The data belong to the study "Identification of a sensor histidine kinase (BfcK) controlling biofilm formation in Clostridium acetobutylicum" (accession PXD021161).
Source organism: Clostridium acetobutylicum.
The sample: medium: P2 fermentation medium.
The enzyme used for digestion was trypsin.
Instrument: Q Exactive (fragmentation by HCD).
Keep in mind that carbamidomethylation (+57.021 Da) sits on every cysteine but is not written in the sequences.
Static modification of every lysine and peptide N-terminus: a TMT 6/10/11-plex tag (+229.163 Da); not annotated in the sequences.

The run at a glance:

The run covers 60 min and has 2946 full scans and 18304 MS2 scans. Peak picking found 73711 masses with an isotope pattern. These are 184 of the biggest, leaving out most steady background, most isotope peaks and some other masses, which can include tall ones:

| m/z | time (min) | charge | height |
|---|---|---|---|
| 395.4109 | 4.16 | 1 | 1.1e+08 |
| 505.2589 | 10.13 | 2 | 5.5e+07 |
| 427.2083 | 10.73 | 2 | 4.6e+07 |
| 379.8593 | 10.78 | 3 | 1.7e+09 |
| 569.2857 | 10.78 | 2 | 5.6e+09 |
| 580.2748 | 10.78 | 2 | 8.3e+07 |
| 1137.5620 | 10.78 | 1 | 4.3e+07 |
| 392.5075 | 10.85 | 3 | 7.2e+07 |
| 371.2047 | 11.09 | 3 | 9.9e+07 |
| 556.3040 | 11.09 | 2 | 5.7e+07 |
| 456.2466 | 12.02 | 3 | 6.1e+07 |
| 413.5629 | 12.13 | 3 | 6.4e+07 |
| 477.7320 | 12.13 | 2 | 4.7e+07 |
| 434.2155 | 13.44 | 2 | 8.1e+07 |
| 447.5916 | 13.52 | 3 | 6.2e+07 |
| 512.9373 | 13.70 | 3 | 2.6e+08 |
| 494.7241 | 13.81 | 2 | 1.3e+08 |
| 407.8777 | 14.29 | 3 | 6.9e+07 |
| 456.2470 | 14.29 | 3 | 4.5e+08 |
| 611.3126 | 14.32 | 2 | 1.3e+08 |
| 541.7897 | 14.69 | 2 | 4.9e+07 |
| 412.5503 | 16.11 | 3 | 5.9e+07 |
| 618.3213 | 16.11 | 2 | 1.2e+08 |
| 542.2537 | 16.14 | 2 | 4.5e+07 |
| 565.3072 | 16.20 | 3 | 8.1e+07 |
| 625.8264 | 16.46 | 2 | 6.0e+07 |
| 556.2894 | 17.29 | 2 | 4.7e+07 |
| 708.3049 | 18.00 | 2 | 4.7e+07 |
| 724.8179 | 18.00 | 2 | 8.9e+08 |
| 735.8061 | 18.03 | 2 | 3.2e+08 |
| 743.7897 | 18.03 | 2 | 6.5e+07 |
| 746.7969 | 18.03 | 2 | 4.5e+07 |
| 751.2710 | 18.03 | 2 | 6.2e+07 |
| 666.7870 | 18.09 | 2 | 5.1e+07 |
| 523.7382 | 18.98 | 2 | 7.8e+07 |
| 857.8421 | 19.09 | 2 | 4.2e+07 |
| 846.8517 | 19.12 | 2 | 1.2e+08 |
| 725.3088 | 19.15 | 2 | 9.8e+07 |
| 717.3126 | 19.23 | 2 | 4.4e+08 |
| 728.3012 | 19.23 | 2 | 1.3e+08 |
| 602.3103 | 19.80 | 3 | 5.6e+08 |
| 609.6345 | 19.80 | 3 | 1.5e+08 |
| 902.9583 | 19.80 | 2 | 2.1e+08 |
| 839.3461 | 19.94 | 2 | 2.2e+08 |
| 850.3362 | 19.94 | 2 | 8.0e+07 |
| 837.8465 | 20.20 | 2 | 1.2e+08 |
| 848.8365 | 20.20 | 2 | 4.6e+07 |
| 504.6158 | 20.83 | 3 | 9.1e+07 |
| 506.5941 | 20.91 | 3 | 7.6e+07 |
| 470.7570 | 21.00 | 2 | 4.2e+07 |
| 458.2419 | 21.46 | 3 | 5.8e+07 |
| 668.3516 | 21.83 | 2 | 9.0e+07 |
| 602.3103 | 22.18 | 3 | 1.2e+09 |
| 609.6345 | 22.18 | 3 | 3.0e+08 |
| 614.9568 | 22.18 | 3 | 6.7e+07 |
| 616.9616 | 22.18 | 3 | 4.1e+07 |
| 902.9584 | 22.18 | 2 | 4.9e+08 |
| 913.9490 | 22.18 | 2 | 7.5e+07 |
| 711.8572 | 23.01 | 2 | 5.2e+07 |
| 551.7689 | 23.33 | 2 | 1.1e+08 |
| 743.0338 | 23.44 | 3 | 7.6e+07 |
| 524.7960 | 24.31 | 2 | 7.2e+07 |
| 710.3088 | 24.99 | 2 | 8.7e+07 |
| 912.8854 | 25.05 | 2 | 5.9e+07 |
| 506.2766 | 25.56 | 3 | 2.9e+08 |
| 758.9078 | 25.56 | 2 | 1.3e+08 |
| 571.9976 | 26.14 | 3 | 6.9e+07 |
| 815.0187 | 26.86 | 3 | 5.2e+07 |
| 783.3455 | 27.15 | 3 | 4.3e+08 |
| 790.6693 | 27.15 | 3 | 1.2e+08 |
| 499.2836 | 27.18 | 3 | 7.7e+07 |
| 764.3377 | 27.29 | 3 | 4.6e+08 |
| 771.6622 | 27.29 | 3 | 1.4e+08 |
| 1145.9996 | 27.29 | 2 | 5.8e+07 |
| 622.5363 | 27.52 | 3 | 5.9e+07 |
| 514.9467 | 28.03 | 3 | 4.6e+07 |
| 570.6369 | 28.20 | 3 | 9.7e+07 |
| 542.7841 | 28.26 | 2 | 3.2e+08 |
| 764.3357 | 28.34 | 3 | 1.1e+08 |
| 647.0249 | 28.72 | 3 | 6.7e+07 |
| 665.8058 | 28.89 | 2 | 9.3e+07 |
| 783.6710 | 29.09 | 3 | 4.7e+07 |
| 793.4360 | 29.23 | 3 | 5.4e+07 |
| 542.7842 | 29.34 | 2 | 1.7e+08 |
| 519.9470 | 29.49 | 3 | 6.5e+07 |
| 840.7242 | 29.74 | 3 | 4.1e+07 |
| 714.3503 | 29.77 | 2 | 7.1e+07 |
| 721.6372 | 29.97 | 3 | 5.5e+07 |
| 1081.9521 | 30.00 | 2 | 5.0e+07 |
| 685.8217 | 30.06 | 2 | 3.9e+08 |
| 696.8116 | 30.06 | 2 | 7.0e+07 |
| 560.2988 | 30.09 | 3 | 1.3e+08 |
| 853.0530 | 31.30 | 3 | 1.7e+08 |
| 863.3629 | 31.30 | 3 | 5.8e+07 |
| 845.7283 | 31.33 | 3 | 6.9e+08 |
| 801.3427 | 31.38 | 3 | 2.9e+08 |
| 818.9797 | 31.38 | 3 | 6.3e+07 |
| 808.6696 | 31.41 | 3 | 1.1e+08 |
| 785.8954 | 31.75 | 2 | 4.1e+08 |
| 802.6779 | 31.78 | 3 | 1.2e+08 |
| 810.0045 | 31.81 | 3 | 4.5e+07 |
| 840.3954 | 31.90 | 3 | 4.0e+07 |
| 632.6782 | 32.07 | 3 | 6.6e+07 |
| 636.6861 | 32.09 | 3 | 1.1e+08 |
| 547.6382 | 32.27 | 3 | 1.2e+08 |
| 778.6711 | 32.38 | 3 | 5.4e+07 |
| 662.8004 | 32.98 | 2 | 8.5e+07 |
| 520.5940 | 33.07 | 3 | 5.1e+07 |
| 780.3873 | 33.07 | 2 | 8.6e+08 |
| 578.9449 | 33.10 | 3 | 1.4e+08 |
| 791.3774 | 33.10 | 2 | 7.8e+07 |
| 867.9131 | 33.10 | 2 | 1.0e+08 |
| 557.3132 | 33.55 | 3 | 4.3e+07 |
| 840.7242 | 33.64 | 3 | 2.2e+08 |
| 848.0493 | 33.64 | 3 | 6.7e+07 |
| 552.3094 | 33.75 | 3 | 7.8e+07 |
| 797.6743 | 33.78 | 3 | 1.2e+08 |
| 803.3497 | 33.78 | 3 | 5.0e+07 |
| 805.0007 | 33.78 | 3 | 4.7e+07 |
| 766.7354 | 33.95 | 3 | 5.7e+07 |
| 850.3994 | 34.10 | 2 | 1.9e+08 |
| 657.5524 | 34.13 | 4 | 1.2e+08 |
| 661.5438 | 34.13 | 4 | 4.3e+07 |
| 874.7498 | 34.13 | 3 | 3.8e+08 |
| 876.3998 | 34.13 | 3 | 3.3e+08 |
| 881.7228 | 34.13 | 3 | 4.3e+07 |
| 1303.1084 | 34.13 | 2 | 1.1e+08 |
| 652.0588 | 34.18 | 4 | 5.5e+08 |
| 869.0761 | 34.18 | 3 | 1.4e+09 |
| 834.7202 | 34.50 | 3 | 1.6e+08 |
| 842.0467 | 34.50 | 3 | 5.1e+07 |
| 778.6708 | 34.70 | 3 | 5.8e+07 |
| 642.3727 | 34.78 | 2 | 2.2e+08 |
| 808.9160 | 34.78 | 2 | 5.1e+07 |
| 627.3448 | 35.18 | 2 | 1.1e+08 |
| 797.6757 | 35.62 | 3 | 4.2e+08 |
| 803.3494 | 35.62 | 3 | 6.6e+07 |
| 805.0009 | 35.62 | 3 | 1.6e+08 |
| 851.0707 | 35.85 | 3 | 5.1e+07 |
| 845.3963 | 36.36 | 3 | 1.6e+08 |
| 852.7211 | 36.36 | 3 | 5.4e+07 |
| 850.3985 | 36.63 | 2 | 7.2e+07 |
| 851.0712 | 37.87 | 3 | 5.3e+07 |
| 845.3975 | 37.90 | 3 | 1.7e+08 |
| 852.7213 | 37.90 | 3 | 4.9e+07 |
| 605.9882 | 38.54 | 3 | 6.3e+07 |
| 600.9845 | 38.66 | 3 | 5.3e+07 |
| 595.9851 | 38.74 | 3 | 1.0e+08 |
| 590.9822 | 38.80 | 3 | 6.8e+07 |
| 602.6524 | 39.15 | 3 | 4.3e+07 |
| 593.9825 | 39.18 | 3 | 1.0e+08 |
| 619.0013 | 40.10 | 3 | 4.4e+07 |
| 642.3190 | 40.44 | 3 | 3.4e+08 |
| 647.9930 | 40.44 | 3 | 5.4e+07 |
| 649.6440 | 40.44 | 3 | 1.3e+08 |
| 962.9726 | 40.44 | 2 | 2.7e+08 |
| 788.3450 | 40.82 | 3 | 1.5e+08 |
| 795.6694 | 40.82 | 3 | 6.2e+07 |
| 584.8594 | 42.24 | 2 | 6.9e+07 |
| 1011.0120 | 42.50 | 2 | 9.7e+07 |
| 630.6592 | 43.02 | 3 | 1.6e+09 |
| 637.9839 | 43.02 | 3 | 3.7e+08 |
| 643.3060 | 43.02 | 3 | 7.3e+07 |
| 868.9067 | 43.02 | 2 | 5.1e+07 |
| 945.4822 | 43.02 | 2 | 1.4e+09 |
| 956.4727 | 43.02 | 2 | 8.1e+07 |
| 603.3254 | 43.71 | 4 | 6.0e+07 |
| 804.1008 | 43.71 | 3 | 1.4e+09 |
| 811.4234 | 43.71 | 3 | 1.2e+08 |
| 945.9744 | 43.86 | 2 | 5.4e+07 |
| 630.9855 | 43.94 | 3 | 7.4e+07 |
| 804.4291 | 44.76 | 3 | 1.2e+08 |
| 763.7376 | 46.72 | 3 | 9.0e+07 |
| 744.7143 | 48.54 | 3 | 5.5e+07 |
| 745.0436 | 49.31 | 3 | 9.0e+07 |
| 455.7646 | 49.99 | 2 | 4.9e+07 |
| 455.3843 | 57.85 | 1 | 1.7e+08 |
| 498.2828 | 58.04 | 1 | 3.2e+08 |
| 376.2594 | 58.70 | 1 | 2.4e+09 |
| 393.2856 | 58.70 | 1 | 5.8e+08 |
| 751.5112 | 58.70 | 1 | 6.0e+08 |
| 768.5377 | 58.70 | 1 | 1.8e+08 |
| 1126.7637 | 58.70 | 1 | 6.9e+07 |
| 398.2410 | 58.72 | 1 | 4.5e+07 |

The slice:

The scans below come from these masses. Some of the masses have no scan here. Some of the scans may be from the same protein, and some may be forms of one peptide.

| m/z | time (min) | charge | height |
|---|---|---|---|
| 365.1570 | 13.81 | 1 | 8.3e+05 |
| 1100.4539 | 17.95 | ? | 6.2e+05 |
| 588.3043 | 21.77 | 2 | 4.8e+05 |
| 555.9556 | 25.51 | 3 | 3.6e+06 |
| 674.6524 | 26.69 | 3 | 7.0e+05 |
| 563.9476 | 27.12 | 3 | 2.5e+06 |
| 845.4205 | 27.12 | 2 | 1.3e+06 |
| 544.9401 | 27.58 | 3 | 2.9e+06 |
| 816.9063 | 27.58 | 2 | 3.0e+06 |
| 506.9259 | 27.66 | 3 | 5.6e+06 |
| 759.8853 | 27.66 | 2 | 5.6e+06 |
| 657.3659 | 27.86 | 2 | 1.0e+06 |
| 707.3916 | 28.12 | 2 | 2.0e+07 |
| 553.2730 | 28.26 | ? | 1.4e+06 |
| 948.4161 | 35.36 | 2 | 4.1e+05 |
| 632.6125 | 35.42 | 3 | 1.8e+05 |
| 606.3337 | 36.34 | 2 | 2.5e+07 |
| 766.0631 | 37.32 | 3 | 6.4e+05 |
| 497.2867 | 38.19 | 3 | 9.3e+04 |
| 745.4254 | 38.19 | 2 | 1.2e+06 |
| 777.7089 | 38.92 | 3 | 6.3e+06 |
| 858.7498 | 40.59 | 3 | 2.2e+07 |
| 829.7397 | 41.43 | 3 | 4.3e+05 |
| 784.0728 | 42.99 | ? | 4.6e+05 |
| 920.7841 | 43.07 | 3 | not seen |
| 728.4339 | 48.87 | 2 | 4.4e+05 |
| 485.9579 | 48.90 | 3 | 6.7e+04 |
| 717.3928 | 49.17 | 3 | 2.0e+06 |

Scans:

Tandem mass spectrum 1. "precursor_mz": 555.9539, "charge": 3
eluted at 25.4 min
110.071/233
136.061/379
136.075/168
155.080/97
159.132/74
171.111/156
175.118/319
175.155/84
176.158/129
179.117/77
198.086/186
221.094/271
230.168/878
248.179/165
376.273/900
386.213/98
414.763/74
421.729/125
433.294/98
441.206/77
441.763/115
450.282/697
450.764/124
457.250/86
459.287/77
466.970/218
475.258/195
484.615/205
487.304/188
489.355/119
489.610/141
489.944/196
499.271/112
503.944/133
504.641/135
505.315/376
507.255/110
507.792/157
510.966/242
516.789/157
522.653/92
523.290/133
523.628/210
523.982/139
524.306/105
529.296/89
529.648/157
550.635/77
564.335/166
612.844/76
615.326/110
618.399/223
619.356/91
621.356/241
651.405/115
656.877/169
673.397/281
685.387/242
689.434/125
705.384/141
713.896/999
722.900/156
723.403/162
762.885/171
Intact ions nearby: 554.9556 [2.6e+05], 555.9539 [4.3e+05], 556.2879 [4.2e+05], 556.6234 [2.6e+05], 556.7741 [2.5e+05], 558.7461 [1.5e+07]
Potential peptides: no confident match

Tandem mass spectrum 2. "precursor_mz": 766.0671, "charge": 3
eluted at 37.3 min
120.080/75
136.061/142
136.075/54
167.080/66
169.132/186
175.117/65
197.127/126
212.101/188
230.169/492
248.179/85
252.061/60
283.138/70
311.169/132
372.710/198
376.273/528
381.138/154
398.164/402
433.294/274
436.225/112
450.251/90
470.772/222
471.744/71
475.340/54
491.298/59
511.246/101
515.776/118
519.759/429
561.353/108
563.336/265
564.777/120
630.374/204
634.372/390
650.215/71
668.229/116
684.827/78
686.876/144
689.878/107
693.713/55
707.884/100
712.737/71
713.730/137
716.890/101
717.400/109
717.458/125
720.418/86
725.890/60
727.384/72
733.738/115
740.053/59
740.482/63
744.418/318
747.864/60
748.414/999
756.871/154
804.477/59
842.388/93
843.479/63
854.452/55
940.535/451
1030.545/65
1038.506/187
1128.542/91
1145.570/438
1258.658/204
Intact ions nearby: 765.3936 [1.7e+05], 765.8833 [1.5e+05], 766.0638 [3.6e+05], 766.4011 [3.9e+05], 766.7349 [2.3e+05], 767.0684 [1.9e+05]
Potential peptides:
* GYIANPNADLPVNS(ph)QGK (fairly confident)
Source protein: 33 kDa chaperonin (hslO, Q97GJ6)
Identified fragments: imm. Y = 136.08, PV-CO internal = 169.13, PV internal = 197.13, NP internal = 212.10, intact tag = 230.17, ANP internal = 283.14, PVN internal = 311.17, y5-H3PO4++ = 372.71, y1 = 376.27, PNAD internal = 398.16, y2 = 433.29, b2 = 450.25, y7-H3PO4++ = 470.77, y7-NH3++ = 511.25, y7++ = 519.76, y3 = 561.35, b3 = 563.34, y4-H3PO4 = 630.37, b4 = 634.37, a5 = 720.42, y12-H3PO4++ = 725.89, y5-H3PO4 = 744.42, b5 = 748.41, y5 = 842.39, y6-H3PO4 = 843.48, y7-H3PO4 = 940.54, b8 = 1030.55, y7 = 1038.51, b9-NH3 = 1128.54, b9 = 1145.57, b10 = 1258.66

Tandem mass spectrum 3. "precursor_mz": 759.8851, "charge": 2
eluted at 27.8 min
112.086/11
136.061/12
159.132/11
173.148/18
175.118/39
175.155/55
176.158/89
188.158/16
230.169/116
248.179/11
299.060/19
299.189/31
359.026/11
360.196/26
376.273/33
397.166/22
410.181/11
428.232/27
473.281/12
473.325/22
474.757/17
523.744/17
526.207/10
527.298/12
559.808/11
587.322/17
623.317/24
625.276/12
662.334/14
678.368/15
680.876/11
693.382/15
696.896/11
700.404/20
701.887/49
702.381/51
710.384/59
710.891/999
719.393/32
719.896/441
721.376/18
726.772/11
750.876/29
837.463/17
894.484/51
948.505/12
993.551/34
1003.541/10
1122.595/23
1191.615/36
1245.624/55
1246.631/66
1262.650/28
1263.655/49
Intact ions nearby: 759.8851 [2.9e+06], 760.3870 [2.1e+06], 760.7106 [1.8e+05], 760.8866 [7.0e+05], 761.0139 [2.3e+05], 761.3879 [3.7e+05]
Potential peptides:
* S(ph)EVGHLNIGAGR (confident)
Source protein: 2,3-bisphosphoglycerate-independent phosphoglycerate mutase (gpmI, Q97L53)
Identified fragments: imm. R-NH3 = 112.09, y1 = 175.12, intact tag = 230.17, y4 = 360.20, b1 = 397.17, b2-H3PO4 = 428.23, y5 = 473.28, b7-H3PO4++ = 474.76, b7++ = 523.74, b2 = 526.21, b3-H3PO4 = 527.30, b9-H3PO4++ = 559.81, y6 = 587.32, b3 = 625.28, y7 = 700.40, precursor-H3PO4++ = 710.89, b5-H3PO4 = 721.38, precursor-H2O++ = 750.88, y8 = 837.46, y9 = 894.48, b7-H3PO4 = 948.51, y10 = 993.55, y11 = 1122.60

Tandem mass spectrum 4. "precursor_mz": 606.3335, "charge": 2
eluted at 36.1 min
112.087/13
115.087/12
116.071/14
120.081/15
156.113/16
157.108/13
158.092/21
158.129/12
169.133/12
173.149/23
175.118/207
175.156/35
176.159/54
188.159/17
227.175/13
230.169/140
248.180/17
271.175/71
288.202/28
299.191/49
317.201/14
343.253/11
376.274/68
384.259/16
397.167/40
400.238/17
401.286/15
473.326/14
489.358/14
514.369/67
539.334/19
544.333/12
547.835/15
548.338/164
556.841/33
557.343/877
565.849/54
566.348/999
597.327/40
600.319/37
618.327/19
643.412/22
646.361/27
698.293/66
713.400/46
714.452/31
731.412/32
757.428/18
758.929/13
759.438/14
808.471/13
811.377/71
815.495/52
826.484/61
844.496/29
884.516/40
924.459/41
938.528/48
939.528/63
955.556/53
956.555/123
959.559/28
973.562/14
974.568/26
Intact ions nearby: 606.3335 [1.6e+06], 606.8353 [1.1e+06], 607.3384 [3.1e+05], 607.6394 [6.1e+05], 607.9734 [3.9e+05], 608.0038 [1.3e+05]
Potential peptides:
* S(ph)TAELIIR (fairly confident)
Source protein: Possible transcriptional regulator, containing DNA-binding domain of xre family (CA_C3695, Q97CZ4)
Identified fragments: imm. R-NH3 = 112.09, y1-H2O = 157.11, y1-NH3 = 158.09, y1 = 175.12, LI internal = 227.18, intact tag = 230.17, y2-NH3 = 271.18, y2 = 288.20, y3-NH3 = 384.26, b1 = 397.17, b2-H3PO4 = 400.24, y3 = 401.29, y4 = 514.37, precursor-H3PO4++ = 557.34, precursor-H2O++ = 597.33, b4-H3PO4 = 600.32, y5 = 643.41, b4 = 698.29, b5-H3PO4 = 713.40, y6 = 714.45, b5 = 811.38, y7 = 815.50, b6-H3PO4 = 826.48, b6 = 924.46

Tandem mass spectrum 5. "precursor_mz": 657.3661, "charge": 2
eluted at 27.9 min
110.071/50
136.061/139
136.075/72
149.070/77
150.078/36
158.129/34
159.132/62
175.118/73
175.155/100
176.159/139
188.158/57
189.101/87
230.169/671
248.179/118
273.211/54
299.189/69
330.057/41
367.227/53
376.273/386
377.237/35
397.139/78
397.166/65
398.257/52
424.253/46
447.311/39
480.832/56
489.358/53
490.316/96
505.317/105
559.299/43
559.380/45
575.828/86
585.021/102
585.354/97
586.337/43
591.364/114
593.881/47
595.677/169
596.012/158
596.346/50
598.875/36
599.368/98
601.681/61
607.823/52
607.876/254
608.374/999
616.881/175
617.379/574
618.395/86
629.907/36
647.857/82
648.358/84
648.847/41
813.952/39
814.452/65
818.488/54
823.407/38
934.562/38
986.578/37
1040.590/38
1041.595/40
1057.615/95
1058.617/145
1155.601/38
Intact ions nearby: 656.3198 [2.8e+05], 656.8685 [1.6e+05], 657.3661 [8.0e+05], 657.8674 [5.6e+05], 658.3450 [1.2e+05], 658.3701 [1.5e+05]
Potential peptides:
* S(ph)VNITNK (confident)
Source protein: Endonuclease IV (CA_C1632, Q97IK8)
Identified fragments: intact tag = 230.17, y1 = 376.27, b1 = 397.17, b2-H3PO4 = 398.26, y2 = 490.32, y3 = 591.36, precursor-H3PO4++ = 608.37, precursor-H2O++ = 648.36, precursor-NH3++ = 648.85, y5 = 818.49

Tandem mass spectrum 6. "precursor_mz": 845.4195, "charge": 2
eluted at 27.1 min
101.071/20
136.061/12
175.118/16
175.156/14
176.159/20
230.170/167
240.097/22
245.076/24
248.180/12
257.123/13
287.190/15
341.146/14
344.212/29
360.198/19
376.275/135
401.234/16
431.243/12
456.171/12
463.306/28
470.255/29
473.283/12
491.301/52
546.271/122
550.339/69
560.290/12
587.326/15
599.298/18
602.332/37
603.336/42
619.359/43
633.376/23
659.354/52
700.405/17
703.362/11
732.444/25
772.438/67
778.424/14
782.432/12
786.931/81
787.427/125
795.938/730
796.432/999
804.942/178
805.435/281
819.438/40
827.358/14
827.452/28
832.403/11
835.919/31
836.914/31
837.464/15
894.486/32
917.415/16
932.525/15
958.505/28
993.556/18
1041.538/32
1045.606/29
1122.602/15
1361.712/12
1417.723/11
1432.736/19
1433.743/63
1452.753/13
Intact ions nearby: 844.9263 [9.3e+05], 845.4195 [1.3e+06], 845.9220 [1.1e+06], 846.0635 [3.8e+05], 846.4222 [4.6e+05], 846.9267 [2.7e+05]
Against scan 3, this peptide measures about 171.07 Da heavier. Recurring here: scan 3's y4, y5, y6, y7, y8, y9, y10 and y11.
Potential peptides:
* GNS(ph)EVGHLNIGAGR (confident)
Source protein: 2,3-bisphosphoglycerate-independent phosphoglycerate mutase (gpmI, Q97L53)
Identified fragments: y1 = 175.12, intact tag = 230.17, b1 = 287.19, y4 = 360.20, b2 = 401.23, b3-H3PO4 = 470.26, y5 = 473.28, b9-H3PO4++ = 560.29, y6 = 587.33, b4-H3PO4 = 599.30, y7 = 700.41, precursor-H3PO4++ = 796.43, precursor-NH3++ = 836.91, y8 = 837.46, y9 = 894.49, y10 = 993.56, y11 = 1122.60, b13-H3PO4 = 1417.72

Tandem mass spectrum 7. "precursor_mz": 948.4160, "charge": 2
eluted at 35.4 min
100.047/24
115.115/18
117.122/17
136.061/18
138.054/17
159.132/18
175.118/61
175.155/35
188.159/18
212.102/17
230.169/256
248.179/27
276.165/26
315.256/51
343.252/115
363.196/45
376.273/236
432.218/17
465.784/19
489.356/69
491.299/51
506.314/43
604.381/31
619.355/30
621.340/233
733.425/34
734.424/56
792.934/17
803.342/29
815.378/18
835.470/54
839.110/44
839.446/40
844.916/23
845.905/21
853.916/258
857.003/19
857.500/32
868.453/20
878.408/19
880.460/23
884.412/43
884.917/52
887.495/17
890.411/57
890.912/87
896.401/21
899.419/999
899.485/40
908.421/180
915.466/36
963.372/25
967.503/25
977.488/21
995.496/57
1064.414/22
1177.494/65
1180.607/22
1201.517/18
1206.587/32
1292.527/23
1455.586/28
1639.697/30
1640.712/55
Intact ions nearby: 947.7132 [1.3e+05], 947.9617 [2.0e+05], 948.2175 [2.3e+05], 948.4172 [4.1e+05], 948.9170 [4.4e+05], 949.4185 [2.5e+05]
Potential peptides:
* LYDITCPNCS(ph)STR (fairly confident)
Source protein: Vitamin B12-dependent ribonucleotide reductase (CA_C1047, Q97K72)
Identified fragments: y1 = 175.12, PN internal = 212.10, intact tag = 230.17, y2 = 276.17, a1 = 315.26, b1 = 343.25, y3 = 363.20, y4-H3PO4 = 432.22, b2 = 506.31, b3 = 621.34, b4 = 734.42, y7-H3PO4 = 803.34, b5 = 835.47, precursor-H3PO4++ = 899.42, y8-H3PO4 = 963.37, a6 = 967.50, b6-H2O = 977.49, b6 = 995.50, y9-H3PO4 = 1064.41, y10-H3PO4 = 1177.49, b8 = 1206.59, y11-H3PO4 = 1292.53, y12-H3PO4 = 1455.59

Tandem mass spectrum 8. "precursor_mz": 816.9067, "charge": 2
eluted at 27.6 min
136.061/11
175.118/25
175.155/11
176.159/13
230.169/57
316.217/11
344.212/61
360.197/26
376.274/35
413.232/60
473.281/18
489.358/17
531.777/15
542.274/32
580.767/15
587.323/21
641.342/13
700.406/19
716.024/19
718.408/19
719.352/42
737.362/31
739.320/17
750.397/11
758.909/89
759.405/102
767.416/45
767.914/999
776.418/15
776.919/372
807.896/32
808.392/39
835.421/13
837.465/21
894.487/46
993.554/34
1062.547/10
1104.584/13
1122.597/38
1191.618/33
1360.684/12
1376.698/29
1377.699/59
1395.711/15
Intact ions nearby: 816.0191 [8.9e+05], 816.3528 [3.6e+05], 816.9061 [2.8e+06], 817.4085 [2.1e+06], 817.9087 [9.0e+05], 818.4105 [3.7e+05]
Compared with scan 6, the neutral mass is about 57.03 Da lighter. The peaks in common include that scan's y4, y5, y6, y7, y8, y9, y10 and y11. Shifted by that mass: that scan's b2 to 344.21 (b1 here).
Potential peptides:
* NS(ph)EVGHLNIGAGR (confident)
Source protein: 2,3-bisphosphoglycerate-independent phosphoglycerate mutase (gpmI, Q97L53)
Identified fragments: y1 = 175.12, intact tag = 230.17, a1 = 316.22, b1 = 344.21, y4 = 360.20, b2-H3PO4 = 413.23, y5 = 473.28, b8-H3PO4++ = 531.78, b3-H3PO4 = 542.27, b8++ = 580.77, y6 = 587.32, b4-H3PO4 = 641.34, y7 = 700.41, b4 = 739.32, precursor-H3PO4++ = 767.91, precursor-H2O++ = 807.90, precursor-NH3++ = 808.39, b6-H3PO4 = 835.42, y8 = 837.47, y9 = 894.49, y10 = 993.55, b8-H3PO4 = 1062.55, y11-H2O = 1104.58, y11 = 1122.60, y12-H3PO4 = 1191.62

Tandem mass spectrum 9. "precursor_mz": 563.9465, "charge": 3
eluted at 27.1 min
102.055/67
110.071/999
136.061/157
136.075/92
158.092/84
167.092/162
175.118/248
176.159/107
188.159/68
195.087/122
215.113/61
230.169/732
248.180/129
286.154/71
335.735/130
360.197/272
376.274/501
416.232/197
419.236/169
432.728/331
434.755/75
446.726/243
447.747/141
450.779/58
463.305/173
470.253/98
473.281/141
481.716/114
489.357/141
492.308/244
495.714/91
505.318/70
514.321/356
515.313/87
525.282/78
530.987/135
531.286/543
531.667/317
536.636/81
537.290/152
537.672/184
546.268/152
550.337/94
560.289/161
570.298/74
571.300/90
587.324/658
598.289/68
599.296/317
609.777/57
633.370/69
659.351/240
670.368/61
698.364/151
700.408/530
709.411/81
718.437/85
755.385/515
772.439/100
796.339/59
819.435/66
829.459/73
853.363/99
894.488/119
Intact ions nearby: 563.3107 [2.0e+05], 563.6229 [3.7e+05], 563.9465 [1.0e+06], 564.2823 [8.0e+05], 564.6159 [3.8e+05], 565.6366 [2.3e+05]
Same neutral mass as scan 6, in a different charge state and at about the same time. Recurring here: that scan's y1, y4, y5, y6, y7 and y9.
Potential peptides:
* GNS(ph)EVGHLNIGAGR (confident)
Source protein: 2,3-bisphosphoglycerate-independent phosphoglycerate mutase (gpmI, Q97L53)
Identified fragments: imm. E = 102.06, imm. H = 110.07, y1-NH3 = 158.09, GH-CO internal = 167.09, y1 = 175.12, GH internal = 195.09, y2-NH3 = 215.11, intact tag = 230.17, y3-NH3 = 286.15, y4 = 360.20, y8++ = 419.24, b7-H3PO4++ = 446.73, y9++ = 447.75, b3-H3PO4 = 470.25, y5 = 473.28, b7++ = 495.71, precursor-H3PO4+++ = 531.29, b9-H3PO4++ = 560.29, y6-NH3 = 570.30, y6 = 587.32, b4-H3PO4 = 599.30, b5-H3PO4 = 698.36, y7 = 700.41, b6-H3PO4 = 755.39, b5 = 796.34, b6 = 853.36, y9 = 894.49

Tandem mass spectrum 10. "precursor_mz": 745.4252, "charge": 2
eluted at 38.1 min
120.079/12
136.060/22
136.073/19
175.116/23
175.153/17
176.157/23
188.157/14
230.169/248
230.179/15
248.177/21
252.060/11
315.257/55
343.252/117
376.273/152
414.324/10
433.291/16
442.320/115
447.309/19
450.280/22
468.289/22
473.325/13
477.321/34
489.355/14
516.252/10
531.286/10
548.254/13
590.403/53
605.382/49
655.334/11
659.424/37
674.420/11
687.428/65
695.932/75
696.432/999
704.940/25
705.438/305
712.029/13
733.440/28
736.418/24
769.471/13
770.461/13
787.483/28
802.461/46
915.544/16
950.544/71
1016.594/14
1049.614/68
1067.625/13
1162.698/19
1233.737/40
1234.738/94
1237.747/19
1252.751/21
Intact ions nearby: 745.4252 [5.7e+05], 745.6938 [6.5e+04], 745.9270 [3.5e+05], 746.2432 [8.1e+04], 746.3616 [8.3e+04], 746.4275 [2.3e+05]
Potential peptides:
* IVYQS(ph)LTK (confident)
Source protein: 2,3-bisphosphoglycerate-independent phosphoglycerate mutase (gpmI, Q97L53)
Identified fragments: imm. Y = 136.07, intact tag = 230.17, a1 = 315.26, b1 = 343.25, y1 = 376.27, a2 = 414.32, b2 = 442.32, y2 = 477.32, y6-NH3++ = 516.25, y3 = 590.40, b3 = 605.38, y4-H3PO4 = 659.42, precursor-H3PO4++ = 696.43, b4 = 733.44, precursor-H2O++ = 736.42, y5-H3PO4 = 787.48, b5-H3PO4 = 802.46, b6-H3PO4 = 915.54, y6-H3PO4 = 950.54, b7-H3PO4 = 1016.59, y7-H3PO4 = 1049.61

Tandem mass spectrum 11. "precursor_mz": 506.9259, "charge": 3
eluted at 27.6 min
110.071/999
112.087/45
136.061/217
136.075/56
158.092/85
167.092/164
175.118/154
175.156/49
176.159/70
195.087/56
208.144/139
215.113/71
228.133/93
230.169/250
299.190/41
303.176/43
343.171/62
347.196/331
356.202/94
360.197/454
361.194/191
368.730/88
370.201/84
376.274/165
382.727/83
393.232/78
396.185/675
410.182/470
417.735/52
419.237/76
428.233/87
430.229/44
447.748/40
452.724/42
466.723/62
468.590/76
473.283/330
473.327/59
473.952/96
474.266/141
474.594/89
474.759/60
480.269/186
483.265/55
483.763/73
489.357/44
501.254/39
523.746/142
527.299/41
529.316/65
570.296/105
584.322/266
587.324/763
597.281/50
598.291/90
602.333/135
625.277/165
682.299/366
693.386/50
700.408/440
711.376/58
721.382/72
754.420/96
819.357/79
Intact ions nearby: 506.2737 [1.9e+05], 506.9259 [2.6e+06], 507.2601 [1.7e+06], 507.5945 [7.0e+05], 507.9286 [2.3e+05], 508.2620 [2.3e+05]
Same neutral mass as scan 3, at another charge and at about the same time. The peaks in common include that scan's b3, b7++, y1, y4, y5, y6 and y7.
Potential peptides:
* S(ph)EVGHLNIGAGR (confident)
Source protein: 2,3-bisphosphoglycerate-independent phosphoglycerate mutase (gpmI, Q97L53)
Identified fragments: imm. H = 110.07, imm. R-NH3 = 112.09, y1-NH3 = 158.09, GH-CO internal = 167.09, y1 = 175.12, GH internal = 195.09, y2-NH3 = 215.11, LN internal = 228.13, intact tag = 230.17, y3 = 303.18, y4-NH3 = 343.17, y4 = 360.20, b5-H3PO4++ = 361.19, b5++ = 410.18, b6-H3PO4++ = 417.74, y8++ = 419.24, b2-H3PO4 = 428.23, y9++ = 447.75, b6++ = 466.72, y5 = 473.28, precursor-H3PO4+++ = 474.27, b7-H3PO4++ = 474.76, precursor-NH3+++ = 501.25, b7++ = 523.75, b3-H3PO4 = 527.30, y6-NH3 = 570.30, b4-H3PO4 = 584.32, y6 = 587.32, a3 = 597.28, b3 = 625.28, b4 = 682.30, y7 = 700.41, b5-H3PO4 = 721.38, b5 = 819.36

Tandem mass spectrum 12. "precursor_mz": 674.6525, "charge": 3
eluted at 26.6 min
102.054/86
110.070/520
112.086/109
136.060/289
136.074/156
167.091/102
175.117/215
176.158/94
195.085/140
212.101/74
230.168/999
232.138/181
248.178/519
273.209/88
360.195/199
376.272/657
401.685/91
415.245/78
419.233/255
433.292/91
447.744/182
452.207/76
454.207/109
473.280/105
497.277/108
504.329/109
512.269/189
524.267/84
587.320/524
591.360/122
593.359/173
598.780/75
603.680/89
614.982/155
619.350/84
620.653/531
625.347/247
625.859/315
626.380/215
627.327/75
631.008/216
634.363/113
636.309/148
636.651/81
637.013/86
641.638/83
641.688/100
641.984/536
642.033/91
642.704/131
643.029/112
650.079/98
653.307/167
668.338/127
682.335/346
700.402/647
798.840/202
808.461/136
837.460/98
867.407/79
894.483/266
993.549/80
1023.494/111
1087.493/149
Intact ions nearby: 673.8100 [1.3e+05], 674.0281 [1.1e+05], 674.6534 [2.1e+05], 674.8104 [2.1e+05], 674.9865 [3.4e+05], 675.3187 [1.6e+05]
Compared with scan 6, the neutral mass is about 332.11 Da heavier. Shared peaks include that scan's y1, y4, y5, y6, y7, y8, y9 and y10.
Potential peptides:
* GQM(ox)GNS(ph)EVGHLNIGAGR (confident)
Source protein: 2,3-bisphosphoglycerate-independent phosphoglycerate mutase (gpmI, Q97L53)
Identified fragments: imm. E = 102.05, imm. H = 110.07, imm. R-NH3 = 112.09, y1 = 175.12, intact tag = 230.17, y2 = 232.14, y4 = 360.20, b2 = 415.25, y8++ = 419.23, y9++ = 447.74, y5 = 473.28, y10++ = 497.28, y6 = 587.32, precursor-H3PO4+++ = 641.98, y7 = 700.40, y8 = 837.46, y9 = 894.48, y10 = 993.55, b9-H3PO4 = 1087.49

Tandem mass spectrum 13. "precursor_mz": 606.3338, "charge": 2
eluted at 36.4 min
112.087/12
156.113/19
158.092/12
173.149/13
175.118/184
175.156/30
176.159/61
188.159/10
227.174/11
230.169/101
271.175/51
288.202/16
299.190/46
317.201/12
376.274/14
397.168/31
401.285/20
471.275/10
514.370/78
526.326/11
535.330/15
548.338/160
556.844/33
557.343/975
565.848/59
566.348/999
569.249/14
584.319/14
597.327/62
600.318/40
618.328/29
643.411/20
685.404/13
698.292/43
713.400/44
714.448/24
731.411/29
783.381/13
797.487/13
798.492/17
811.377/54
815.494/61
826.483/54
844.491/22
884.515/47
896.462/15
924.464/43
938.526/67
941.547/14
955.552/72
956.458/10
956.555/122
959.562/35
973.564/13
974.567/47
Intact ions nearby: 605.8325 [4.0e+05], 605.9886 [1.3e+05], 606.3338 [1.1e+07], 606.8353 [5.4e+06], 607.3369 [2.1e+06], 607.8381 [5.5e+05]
Same precursor as scan 4 and at about the same time. Recurring here: that scan's b6, y1, y2, y3, y4, y5, y6 and y7.
Potential peptides:
* S(ph)TAELIIR (fairly confident)
Source protein: Possible transcriptional regulator, containing DNA-binding domain of xre family (CA_C3695, Q97CZ4)
Identified fragments: imm. R-NH3 = 112.09, y1-NH3 = 158.09, y1 = 175.12, LI internal = 227.17, intact tag = 230.17, y2-NH3 = 271.18, y2 = 288.20, b1 = 397.17, y3 = 401.29, b3-H3PO4 = 471.28, y4 = 514.37, precursor-H3PO4++ = 557.34, b3 = 569.25, precursor-H2O++ = 597.33, b4-H3PO4 = 600.32, y5 = 643.41, b4 = 698.29, b5-H3PO4 = 713.40, y6 = 714.45, a5 = 783.38, y7-H2O = 797.49, b5 = 811.38, y7 = 815.49, b6-H3PO4 = 826.48, a6 = 896.46, b6 = 924.46

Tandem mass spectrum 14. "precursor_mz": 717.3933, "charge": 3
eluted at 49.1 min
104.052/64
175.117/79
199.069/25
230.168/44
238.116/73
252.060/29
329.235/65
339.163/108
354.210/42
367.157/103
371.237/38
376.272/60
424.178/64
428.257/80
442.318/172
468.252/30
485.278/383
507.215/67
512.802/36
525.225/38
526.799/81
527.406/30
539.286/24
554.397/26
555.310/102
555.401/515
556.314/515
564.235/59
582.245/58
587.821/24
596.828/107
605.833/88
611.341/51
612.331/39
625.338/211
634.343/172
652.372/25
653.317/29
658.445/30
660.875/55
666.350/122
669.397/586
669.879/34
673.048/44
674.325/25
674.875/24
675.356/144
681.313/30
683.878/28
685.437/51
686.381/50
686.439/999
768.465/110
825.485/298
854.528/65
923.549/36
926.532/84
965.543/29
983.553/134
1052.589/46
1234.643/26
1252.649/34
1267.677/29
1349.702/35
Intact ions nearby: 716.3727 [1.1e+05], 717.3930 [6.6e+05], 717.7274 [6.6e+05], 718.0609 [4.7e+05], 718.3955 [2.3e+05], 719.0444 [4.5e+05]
Potential peptides: no reliable match

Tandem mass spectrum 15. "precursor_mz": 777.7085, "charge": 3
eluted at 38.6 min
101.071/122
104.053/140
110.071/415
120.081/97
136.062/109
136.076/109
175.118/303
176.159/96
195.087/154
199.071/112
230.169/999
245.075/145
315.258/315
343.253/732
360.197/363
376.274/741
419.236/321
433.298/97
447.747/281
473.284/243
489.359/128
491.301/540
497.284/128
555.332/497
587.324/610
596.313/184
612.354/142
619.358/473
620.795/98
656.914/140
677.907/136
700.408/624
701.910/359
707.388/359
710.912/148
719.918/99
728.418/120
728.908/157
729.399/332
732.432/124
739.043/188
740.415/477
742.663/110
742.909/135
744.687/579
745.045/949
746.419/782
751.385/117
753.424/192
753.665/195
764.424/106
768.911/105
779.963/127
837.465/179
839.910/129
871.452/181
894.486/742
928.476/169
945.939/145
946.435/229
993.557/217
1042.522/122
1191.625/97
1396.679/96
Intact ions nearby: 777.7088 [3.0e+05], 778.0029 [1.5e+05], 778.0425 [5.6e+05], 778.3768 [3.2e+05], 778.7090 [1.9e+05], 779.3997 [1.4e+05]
Against scan 6, the neutral mass is about 641.28 Da heavier. Recurring here: that scan's y1, y4, y5, y6, y7, y8, y9 and y10. Shifted by that mass: that scan's b1 to 928.48 (b7 here), b2 to 1042.52 (b8 here).
Potential peptides:
* LPDGQMGNS(ph)EVGHLNIGAGR (confident)
Source protein: 2,3-bisphosphoglycerate-independent phosphoglycerate mutase (gpmI, Q97L53)
Identified fragments: imm. Q = 101.07, imm. M = 104.05, imm. H = 110.07, y1 = 175.12, GH internal = 195.09, intact tag = 230.17, a1 = 315.26, b1 = 343.25, y4 = 360.20, y8++ = 419.24, y9++ = 447.75, y5 = 473.28, y10++ = 497.28, b3 = 555.33, y6 = 587.32, y12-H3PO4++ = 596.31, b4 = 612.35, y7 = 700.41, b5 = 740.42, precursor-H3PO4+++ = 745.05, y8 = 837.47, y17-H3PO4++ = 839.91, b6 = 871.45, y9 = 894.49, b7 = 928.48, y19-H3PO4++ = 945.94, y19-H3PO4++ isotope = 946.44, y10 = 993.56, b8 = 1042.52, y12-H3PO4 = 1191.63, b12-H3PO4 = 1396.68

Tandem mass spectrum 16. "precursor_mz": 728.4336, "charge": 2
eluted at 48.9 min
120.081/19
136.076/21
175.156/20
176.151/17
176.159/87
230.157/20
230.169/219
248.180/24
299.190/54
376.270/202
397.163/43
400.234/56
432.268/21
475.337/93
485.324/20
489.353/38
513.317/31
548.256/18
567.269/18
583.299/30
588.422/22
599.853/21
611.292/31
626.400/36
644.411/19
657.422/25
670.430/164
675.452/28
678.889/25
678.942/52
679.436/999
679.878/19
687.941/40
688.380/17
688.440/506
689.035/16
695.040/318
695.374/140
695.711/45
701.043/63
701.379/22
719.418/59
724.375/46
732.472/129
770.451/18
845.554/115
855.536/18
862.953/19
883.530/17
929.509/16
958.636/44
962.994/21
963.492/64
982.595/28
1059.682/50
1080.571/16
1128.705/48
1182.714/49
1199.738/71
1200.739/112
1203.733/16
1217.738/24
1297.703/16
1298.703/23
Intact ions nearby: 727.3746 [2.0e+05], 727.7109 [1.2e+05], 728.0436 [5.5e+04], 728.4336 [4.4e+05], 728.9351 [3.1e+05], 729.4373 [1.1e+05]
Potential peptides:
* S(ph)TILGSIVK (confident)
Source protein: Spore coat protein F (CotF) family protein (CA_C3317, Q97E03)
Identified fragments: y1 = 376.27, b1 = 397.16, b2-H3PO4 = 400.23, y2 = 475.34, b3-H3PO4 = 513.32, a3 = 583.30, y3 = 588.42, b3 = 611.29, b4-H3PO4 = 626.40, y4 = 675.45, precursor-H3PO4++ = 679.44, precursor-H2O++ = 719.42, b4 = 724.38, y5 = 732.47, b6-H3PO4 = 770.45, y6 = 845.55, b7-H3PO4 = 883.53, y7 = 958.64, b7-H2O = 963.49, b8-H3PO4 = 982.60, y8 = 1059.68, b8 = 1080.57

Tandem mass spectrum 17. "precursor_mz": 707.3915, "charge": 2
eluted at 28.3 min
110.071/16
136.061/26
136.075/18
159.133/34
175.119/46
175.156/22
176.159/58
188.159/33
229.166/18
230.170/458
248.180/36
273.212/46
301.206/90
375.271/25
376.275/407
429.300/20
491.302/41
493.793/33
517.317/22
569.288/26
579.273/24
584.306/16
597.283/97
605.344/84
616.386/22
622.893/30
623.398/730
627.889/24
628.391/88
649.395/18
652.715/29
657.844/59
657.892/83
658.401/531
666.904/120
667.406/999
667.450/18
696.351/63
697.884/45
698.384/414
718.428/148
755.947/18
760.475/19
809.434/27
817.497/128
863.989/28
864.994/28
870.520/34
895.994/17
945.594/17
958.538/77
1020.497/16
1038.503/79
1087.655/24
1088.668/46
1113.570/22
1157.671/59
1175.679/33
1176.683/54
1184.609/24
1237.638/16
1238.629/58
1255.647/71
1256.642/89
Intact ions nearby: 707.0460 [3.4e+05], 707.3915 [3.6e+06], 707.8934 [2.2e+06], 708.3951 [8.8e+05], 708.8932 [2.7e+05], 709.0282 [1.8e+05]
Potential peptides: no peptide assigned

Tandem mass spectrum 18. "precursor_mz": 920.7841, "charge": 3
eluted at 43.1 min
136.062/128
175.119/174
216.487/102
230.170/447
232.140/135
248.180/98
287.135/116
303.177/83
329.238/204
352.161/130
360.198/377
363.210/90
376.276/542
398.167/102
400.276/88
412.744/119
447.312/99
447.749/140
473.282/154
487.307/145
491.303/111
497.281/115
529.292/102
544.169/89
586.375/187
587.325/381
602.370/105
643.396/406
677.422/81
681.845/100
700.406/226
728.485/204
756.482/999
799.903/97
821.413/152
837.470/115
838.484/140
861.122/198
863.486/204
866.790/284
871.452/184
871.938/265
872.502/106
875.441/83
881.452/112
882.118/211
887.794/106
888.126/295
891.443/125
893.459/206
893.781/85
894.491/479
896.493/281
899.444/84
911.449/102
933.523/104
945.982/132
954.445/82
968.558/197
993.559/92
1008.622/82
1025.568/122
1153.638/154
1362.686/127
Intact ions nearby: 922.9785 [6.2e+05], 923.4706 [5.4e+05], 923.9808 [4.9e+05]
Relative to scan 12, the neutral mass is about 738.39 Da heavier. Recurring here: that scan's y5, y6, y7, y8, y9, y9++, y10 and y10++. Moved by the same mass: that scan's b2 to 1153.64 (b10 here).
Potential peptides:
* GLSVGLPDGQM(ox)GNS(ph)EVGHLNIGAGR (confident)
Source protein: 2,3-bisphosphoglycerate-independent phosphoglycerate mutase (gpmI, Q97L53)
Identified fragments: y1 = 175.12, intact tag = 230.17, y2 = 232.14, y3 = 303.18, y4 = 360.20, PDGQ internal = 398.17, b2 = 400.28, y9++ = 447.75, y5 = 473.28, b3 = 487.31, y10++ = 497.28, b4 = 586.38, y6 = 587.33, b5 = 643.40, y14-H3PO4++ = 681.85, y7 = 700.41, a6 = 728.49, b6 = 756.48, y8 = 837.47, precursor-H3PO4+++ = 888.13, y9 = 894.49, precursor-CH4SO+++ = 899.44, b8 = 968.56, y10 = 993.56, b10 = 1153.64, y14-H3PO4 = 1362.69

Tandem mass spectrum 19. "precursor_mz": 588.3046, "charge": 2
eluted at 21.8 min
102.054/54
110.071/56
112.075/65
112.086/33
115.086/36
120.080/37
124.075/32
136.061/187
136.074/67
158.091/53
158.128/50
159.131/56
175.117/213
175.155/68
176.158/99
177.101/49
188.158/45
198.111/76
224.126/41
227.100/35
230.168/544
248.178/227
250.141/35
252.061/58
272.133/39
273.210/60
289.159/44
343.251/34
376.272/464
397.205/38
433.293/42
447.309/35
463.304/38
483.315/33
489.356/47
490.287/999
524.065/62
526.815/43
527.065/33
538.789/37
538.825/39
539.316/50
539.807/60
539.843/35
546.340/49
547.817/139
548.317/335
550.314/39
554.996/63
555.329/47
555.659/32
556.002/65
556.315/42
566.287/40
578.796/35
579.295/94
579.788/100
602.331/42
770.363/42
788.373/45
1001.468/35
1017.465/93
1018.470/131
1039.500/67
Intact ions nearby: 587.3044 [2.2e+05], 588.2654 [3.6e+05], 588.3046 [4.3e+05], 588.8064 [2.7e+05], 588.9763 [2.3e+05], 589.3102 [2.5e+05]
Potential peptides:
* IY(ph)TTVNR (fairly confident)
Source protein: Vitamin B12-dependent ribonucleotide reductase (CA_C1047, Q97K72)
Identified fragments: imm. R-NH3 = 112.09, imm. Y = 136.07, y1-NH3 = 158.09, y1 = 175.12, intact tag = 230.17, y2-NH3 = 272.13, y2 = 289.16, b1 = 343.25, precursor-H3PO4++ = 539.32, precursor-H2O++ = 579.30, precursor-NH3++ = 579.79, b4-H2O = 770.36, b4 = 788.37

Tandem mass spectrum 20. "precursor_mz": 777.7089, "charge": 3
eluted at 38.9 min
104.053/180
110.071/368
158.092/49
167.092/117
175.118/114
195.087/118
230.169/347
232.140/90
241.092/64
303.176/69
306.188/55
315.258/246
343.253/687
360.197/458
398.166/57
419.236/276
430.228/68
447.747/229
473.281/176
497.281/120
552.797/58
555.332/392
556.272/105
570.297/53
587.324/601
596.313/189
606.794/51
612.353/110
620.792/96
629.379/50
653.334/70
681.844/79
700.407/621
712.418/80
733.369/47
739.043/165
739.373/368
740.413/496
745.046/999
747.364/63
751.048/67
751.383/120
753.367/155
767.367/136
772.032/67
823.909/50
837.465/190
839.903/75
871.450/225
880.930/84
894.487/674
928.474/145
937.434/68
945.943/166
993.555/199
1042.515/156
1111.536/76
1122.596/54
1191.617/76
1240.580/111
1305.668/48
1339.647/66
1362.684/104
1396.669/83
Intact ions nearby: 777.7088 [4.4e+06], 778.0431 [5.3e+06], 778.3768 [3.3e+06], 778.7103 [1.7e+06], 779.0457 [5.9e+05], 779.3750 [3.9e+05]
The same precursor as scan 15 and at about the same time. The peaks in common include scan 15's y6, y7, y8, y8++, y9, y9++, y10 and y10++.
Potential peptides:
* LPDGQMGNS(ph)EVGHLNIGAGR (confident)
Source protein: 2,3-bisphosphoglycerate-independent phosphoglycerate mutase (gpmI, Q97L53)
Identified fragments: imm. M = 104.05, imm. H = 110.07, y1-NH3 = 158.09, GH-CO internal = 167.09, y1 = 175.12, GH internal = 195.09, intact tag = 230.17, y2 = 232.14, y3 = 303.18, a1 = 315.26, b1 = 343.25, y4 = 360.20, PDGQ internal = 398.17, y8++ = 419.24, y9++ = 447.75, y5 = 473.28, y10++ = 497.28, y11-H2O++ = 552.80, b3 = 555.33, y6-NH3 = 570.30, y6 = 587.32, y12-H3PO4++ = 596.31, b4 = 612.35, y13-H3PO4++ = 653.33, y14-H3PO4++ = 681.84, y7 = 700.41, a5 = 712.42, b5 = 740.41, precursor-H3PO4+++ = 745.05, y15-H3PO4++ = 747.36, b13-H3PO4++ = 767.37, precursor-NH3+++ = 772.03, b14-H3PO4++ = 823.91, y8 = 837.47, y17-H3PO4++ = 839.90, b6 = 871.45, b15-H3PO4++ = 880.93, y9 = 894.49, b7 = 928.47, y19-H3PO4++ = 945.94, y10 = 993.56, b8 = 1042.52, b9-H3PO4 = 1111.54, y11 = 1122.60, y12-H3PO4 = 1191.62, b10-H3PO4 = 1240.58, y13-H3PO4 = 1305.67, b11-H3PO4 = 1339.65, y14-H3PO4 = 1362.68, b12-H3PO4 = 1396.67

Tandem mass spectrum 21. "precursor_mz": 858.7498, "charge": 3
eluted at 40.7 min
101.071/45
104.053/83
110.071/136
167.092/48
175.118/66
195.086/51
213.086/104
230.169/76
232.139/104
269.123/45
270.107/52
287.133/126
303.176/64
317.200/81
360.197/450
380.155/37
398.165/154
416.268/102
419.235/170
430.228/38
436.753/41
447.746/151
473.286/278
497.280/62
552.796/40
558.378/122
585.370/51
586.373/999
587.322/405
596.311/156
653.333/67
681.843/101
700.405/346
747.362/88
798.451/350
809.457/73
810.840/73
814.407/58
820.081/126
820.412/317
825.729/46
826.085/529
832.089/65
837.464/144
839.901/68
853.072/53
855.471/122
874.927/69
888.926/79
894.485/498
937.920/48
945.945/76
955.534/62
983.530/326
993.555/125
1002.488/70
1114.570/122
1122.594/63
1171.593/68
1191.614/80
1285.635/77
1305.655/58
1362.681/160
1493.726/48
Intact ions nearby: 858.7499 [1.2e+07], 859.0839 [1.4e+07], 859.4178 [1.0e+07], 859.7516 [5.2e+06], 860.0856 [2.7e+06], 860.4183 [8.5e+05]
Relative to scan 20, this peptide measures about 243.12 Da heavier. Shared peaks include that scan's y7, y8, y8++, y9, y9++, y10, y10++ and y11. Moved by the same mass: scan 20's b1 to 586.37 (b4 here), b3 to 798.45 (b6 here), b4 to 855.47 (b7 here), b5 to 983.53 (b8 here), b6 to 1114.57 (b9 here).
Potential peptides:
* SVGLPDGQMGNS(ph)EVGHLNIGAGR (confident)
Source protein: 2,3-bisphosphoglycerate-independent phosphoglycerate mutase (gpmI, Q97L53)
Identified fragments: imm. Q = 101.07, imm. M = 104.05, imm. H = 110.07, GH-CO internal = 167.09, y1 = 175.12, GH internal = 195.09, PD internal = 213.09, intact tag = 230.17, y2 = 232.14, PDG internal = 270.11, y3 = 303.18, b1 = 317.20, y4 = 360.20, PDGQ internal = 398.17, b2 = 416.27, y8++ = 419.24, y9++ = 447.75, b3 = 473.29, y10++ = 497.28, y11-H2O++ = 552.80, a4 = 558.38, b4 = 586.37, y6 = 587.32, y12-H3PO4++ = 596.31, y13-H3PO4++ = 653.33, y14-H3PO4++ = 681.84, y7 = 700.41, y15-H3PO4++ = 747.36, b6 = 798.45, precursor-H3PO4+++ = 826.09, y8 = 837.46, y17-H3PO4++ = 839.90, precursor-NH3+++ = 853.07, b7 = 855.47, b16-H3PO4++ = 888.93, y9 = 894.49, b16++ = 937.92, y19-H3PO4++ = 945.95, a8 = 955.53, b8 = 983.53, y10 = 993.56, b18-H3PO4++ = 1002.49, b9 = 1114.57, y11 = 1122.59, b10 = 1171.59, y12-H3PO4 = 1191.61, b11 = 1285.64, y13-H3PO4 = 1305.66, y14-H3PO4 = 1362.68, y15-H3PO4 = 1493.73

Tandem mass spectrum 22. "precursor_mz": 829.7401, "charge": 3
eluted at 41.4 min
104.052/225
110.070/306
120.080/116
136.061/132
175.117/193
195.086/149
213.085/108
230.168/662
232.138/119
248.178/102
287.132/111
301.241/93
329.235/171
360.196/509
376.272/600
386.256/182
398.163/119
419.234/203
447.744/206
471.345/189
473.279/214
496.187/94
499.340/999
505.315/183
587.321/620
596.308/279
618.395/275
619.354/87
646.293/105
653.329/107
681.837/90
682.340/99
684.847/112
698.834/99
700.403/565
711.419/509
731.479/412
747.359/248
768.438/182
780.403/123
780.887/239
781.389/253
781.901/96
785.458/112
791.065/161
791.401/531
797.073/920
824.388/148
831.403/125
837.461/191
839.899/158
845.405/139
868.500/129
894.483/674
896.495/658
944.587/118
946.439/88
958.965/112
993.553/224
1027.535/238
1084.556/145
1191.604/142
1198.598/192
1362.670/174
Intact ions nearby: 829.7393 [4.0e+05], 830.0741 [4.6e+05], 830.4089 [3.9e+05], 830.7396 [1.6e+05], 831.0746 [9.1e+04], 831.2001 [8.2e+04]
Compared with scan 21, the neutral mass is about 87.03 Da lighter. Recurring here: scan 21's y4, y6, y7, y8, y8++, y9, y9++ and y10. Shifted by that mass: that scan's b2 to 329.24 (b1 here), b3 to 386.26 (b2 here), b4 to 499.34 (b3 here), b6 to 711.42 (b5 here), b7 to 768.44 (b6 here).
Potential peptides:
* VGLPDGQMGNS(ph)EVGHLNIGAGR (confident)
Source protein: 2,3-bisphosphoglycerate-independent phosphoglycerate mutase (gpmI, Q97L53)
Identified fragments: imm. M = 104.05, imm. H = 110.07, y1 = 175.12, GH internal = 195.09, PD internal = 213.09, intact tag = 230.17, y2 = 232.14, a1 = 301.24, b1 = 329.24, y4 = 360.20, b2 = 386.26, PDGQ internal = 398.16, y8++ = 419.23, y9++ = 447.74, a3 = 471.35, y5 = 473.28, b3 = 499.34, y6 = 587.32, y12-H3PO4++ = 596.31, y13-H3PO4++ = 653.33, y14-H3PO4++ = 681.84, y14-H3PO4++ isotope = 682.34, y7 = 700.40, b5 = 711.42, y15-H3PO4++ = 747.36, b6 = 768.44, precursor-H3PO4+++ = 797.07, y8 = 837.46, y17-H3PO4++ = 839.90, b15-H3PO4++ = 845.41, a7 = 868.50, y9 = 894.48, b7 = 896.50, b17-H3PO4++ = 958.97, y10 = 993.55, b8 = 1027.54, b9 = 1084.56, y12-H3PO4 = 1191.60, b10 = 1198.60, y14-H3PO4 = 1362.67

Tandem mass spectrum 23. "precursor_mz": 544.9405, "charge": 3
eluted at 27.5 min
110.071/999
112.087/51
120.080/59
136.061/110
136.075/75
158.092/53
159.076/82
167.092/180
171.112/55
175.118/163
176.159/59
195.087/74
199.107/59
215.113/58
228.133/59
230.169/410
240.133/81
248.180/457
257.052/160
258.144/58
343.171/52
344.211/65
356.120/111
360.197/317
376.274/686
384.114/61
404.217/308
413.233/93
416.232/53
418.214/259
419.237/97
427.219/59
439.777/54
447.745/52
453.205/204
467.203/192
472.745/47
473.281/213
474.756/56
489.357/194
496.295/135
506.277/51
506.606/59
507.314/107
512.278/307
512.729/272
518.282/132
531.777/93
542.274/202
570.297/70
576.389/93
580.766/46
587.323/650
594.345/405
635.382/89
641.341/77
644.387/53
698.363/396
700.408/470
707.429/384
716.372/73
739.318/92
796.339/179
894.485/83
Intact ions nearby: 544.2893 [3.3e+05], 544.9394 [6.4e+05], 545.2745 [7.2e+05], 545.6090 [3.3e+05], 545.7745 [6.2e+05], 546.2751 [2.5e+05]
The same neutral mass as scan 8, at another charge and at about the same time. The peaks in common include scan 8's b4, b8++, y1, y4, y5, y6, y7 and y9.
Potential peptides:
* NS(ph)EVGHLNIGAGR (confident)
Source protein: 2,3-bisphosphoglycerate-independent phosphoglycerate mutase (gpmI, Q97L53)
Identified fragments: imm. H = 110.07, imm. R-NH3 = 112.09, y1-NH3 = 158.09, GH-CO internal = 167.09, IG internal = 171.11, y1 = 175.12, GH internal = 195.09, y2-NH3 = 215.11, LN internal = 228.13, intact tag = 230.17, y4-NH3 = 343.17, b1 = 344.21, y4 = 360.20, b2-H3PO4 = 413.23, b6-H3PO4++ = 418.21, y8++ = 419.24, y9++ = 447.75, b6++ = 467.20, y5 = 473.28, b7-H3PO4++ = 474.76, precursor-H3PO4+++ = 512.28, b8-H3PO4++ = 531.78, b3-H3PO4 = 542.27, y6-NH3 = 570.30, b8++ = 580.77, y6 = 587.32, b4-H3PO4 = 641.34, b5-H3PO4 = 698.36, y7 = 700.41, b4 = 739.32, b5 = 796.34, y9 = 894.49

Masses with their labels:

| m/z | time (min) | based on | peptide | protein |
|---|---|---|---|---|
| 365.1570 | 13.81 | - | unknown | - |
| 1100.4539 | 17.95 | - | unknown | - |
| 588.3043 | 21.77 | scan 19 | IY(ph)TTVNR | Vitamin B12-dependent ribonucleotide reductase (Q97K72) |
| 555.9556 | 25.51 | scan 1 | unknown | - |
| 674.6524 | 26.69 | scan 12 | GQM(ox)GNS(ph)EVGHLNIGAGR | gpmI |
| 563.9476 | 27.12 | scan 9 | GNS(ph)EVGHLNIGAGR | gpmI |
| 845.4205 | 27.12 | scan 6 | GNS(ph)EVGHLNIGAGR | gpmI |
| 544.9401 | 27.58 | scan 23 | NS(ph)EVGHLNIGAGR | gpmI |
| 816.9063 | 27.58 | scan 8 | NS(ph)EVGHLNIGAGR | gpmI |
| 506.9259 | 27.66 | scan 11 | S(ph)EVGHLNIGAGR | gpmI |
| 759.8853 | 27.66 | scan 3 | S(ph)EVGHLNIGAGR | gpmI |
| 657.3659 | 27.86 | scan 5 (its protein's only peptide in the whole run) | S(ph)VNITNK | Endonuclease IV (Q97IK8) (rests on one peptide) |
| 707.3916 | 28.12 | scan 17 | unknown | - |
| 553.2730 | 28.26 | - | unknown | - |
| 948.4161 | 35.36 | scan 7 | LYDITCPNCS(ph)STR | Vitamin B12-dependent ribonucleotide reductase (Q97K72) |
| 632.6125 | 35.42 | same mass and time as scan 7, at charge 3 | LYDITCPNCS(ph)STR | Vitamin B12-dependent ribonucleotide reductase (Q97K72) |
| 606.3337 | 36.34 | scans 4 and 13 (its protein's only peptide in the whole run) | S(ph)TAELIIR | Possible transcriptional regulator, containing DNA-binding domain of xre family (Q97CZ4) (rests on one peptide) |
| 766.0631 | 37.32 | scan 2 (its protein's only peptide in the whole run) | GYIANPNADLPVNS(ph)QGK | hslO (rests on one peptide) |
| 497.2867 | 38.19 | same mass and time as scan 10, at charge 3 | IVYQS(ph)LTK | gpmI |
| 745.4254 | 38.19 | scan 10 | IVYQS(ph)LTK | gpmI |
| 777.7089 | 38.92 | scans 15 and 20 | LPDGQMGNS(ph)EVGHLNIGAGR | gpmI |
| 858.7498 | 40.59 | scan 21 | SVGLPDGQMGNS(ph)EVGHLNIGAGR | gpmI |
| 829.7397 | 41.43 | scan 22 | VGLPDGQMGNS(ph)EVGHLNIGAGR | gpmI |
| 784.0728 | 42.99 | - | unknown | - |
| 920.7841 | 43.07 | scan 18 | GLSVGLPDGQM(ox)GNS(ph)EVGHLNIGAGR | gpmI |
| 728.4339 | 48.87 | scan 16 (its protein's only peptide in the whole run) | S(ph)TILGSIVK | Spore coat protein F (CotF) family protein (Q97E03) (rests on one peptide) |
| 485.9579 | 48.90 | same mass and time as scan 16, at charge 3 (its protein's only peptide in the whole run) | S(ph)TILGSIVK | Spore coat protein F (CotF) family protein (Q97E03) (rests on one peptide) |
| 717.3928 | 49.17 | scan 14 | unknown | - |

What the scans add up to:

- Scans 3, 6, 8, 9, 10, 11, 12, 15, 18, 20, 21, 22 and 23: 9 peptides of 2,3-bisphosphoglycerate-independent phosphoglycerate mutase (gpmI, Q97L53). These scans cover residues 49-81 of its 510 residues.
- Scans 7 and 19: 2 peptides of Vitamin B12-dependent ribonucleotide reductase (CA_C1047, Q97K72). These scans cover residues 834-840 and 955-967 of its 987 residues.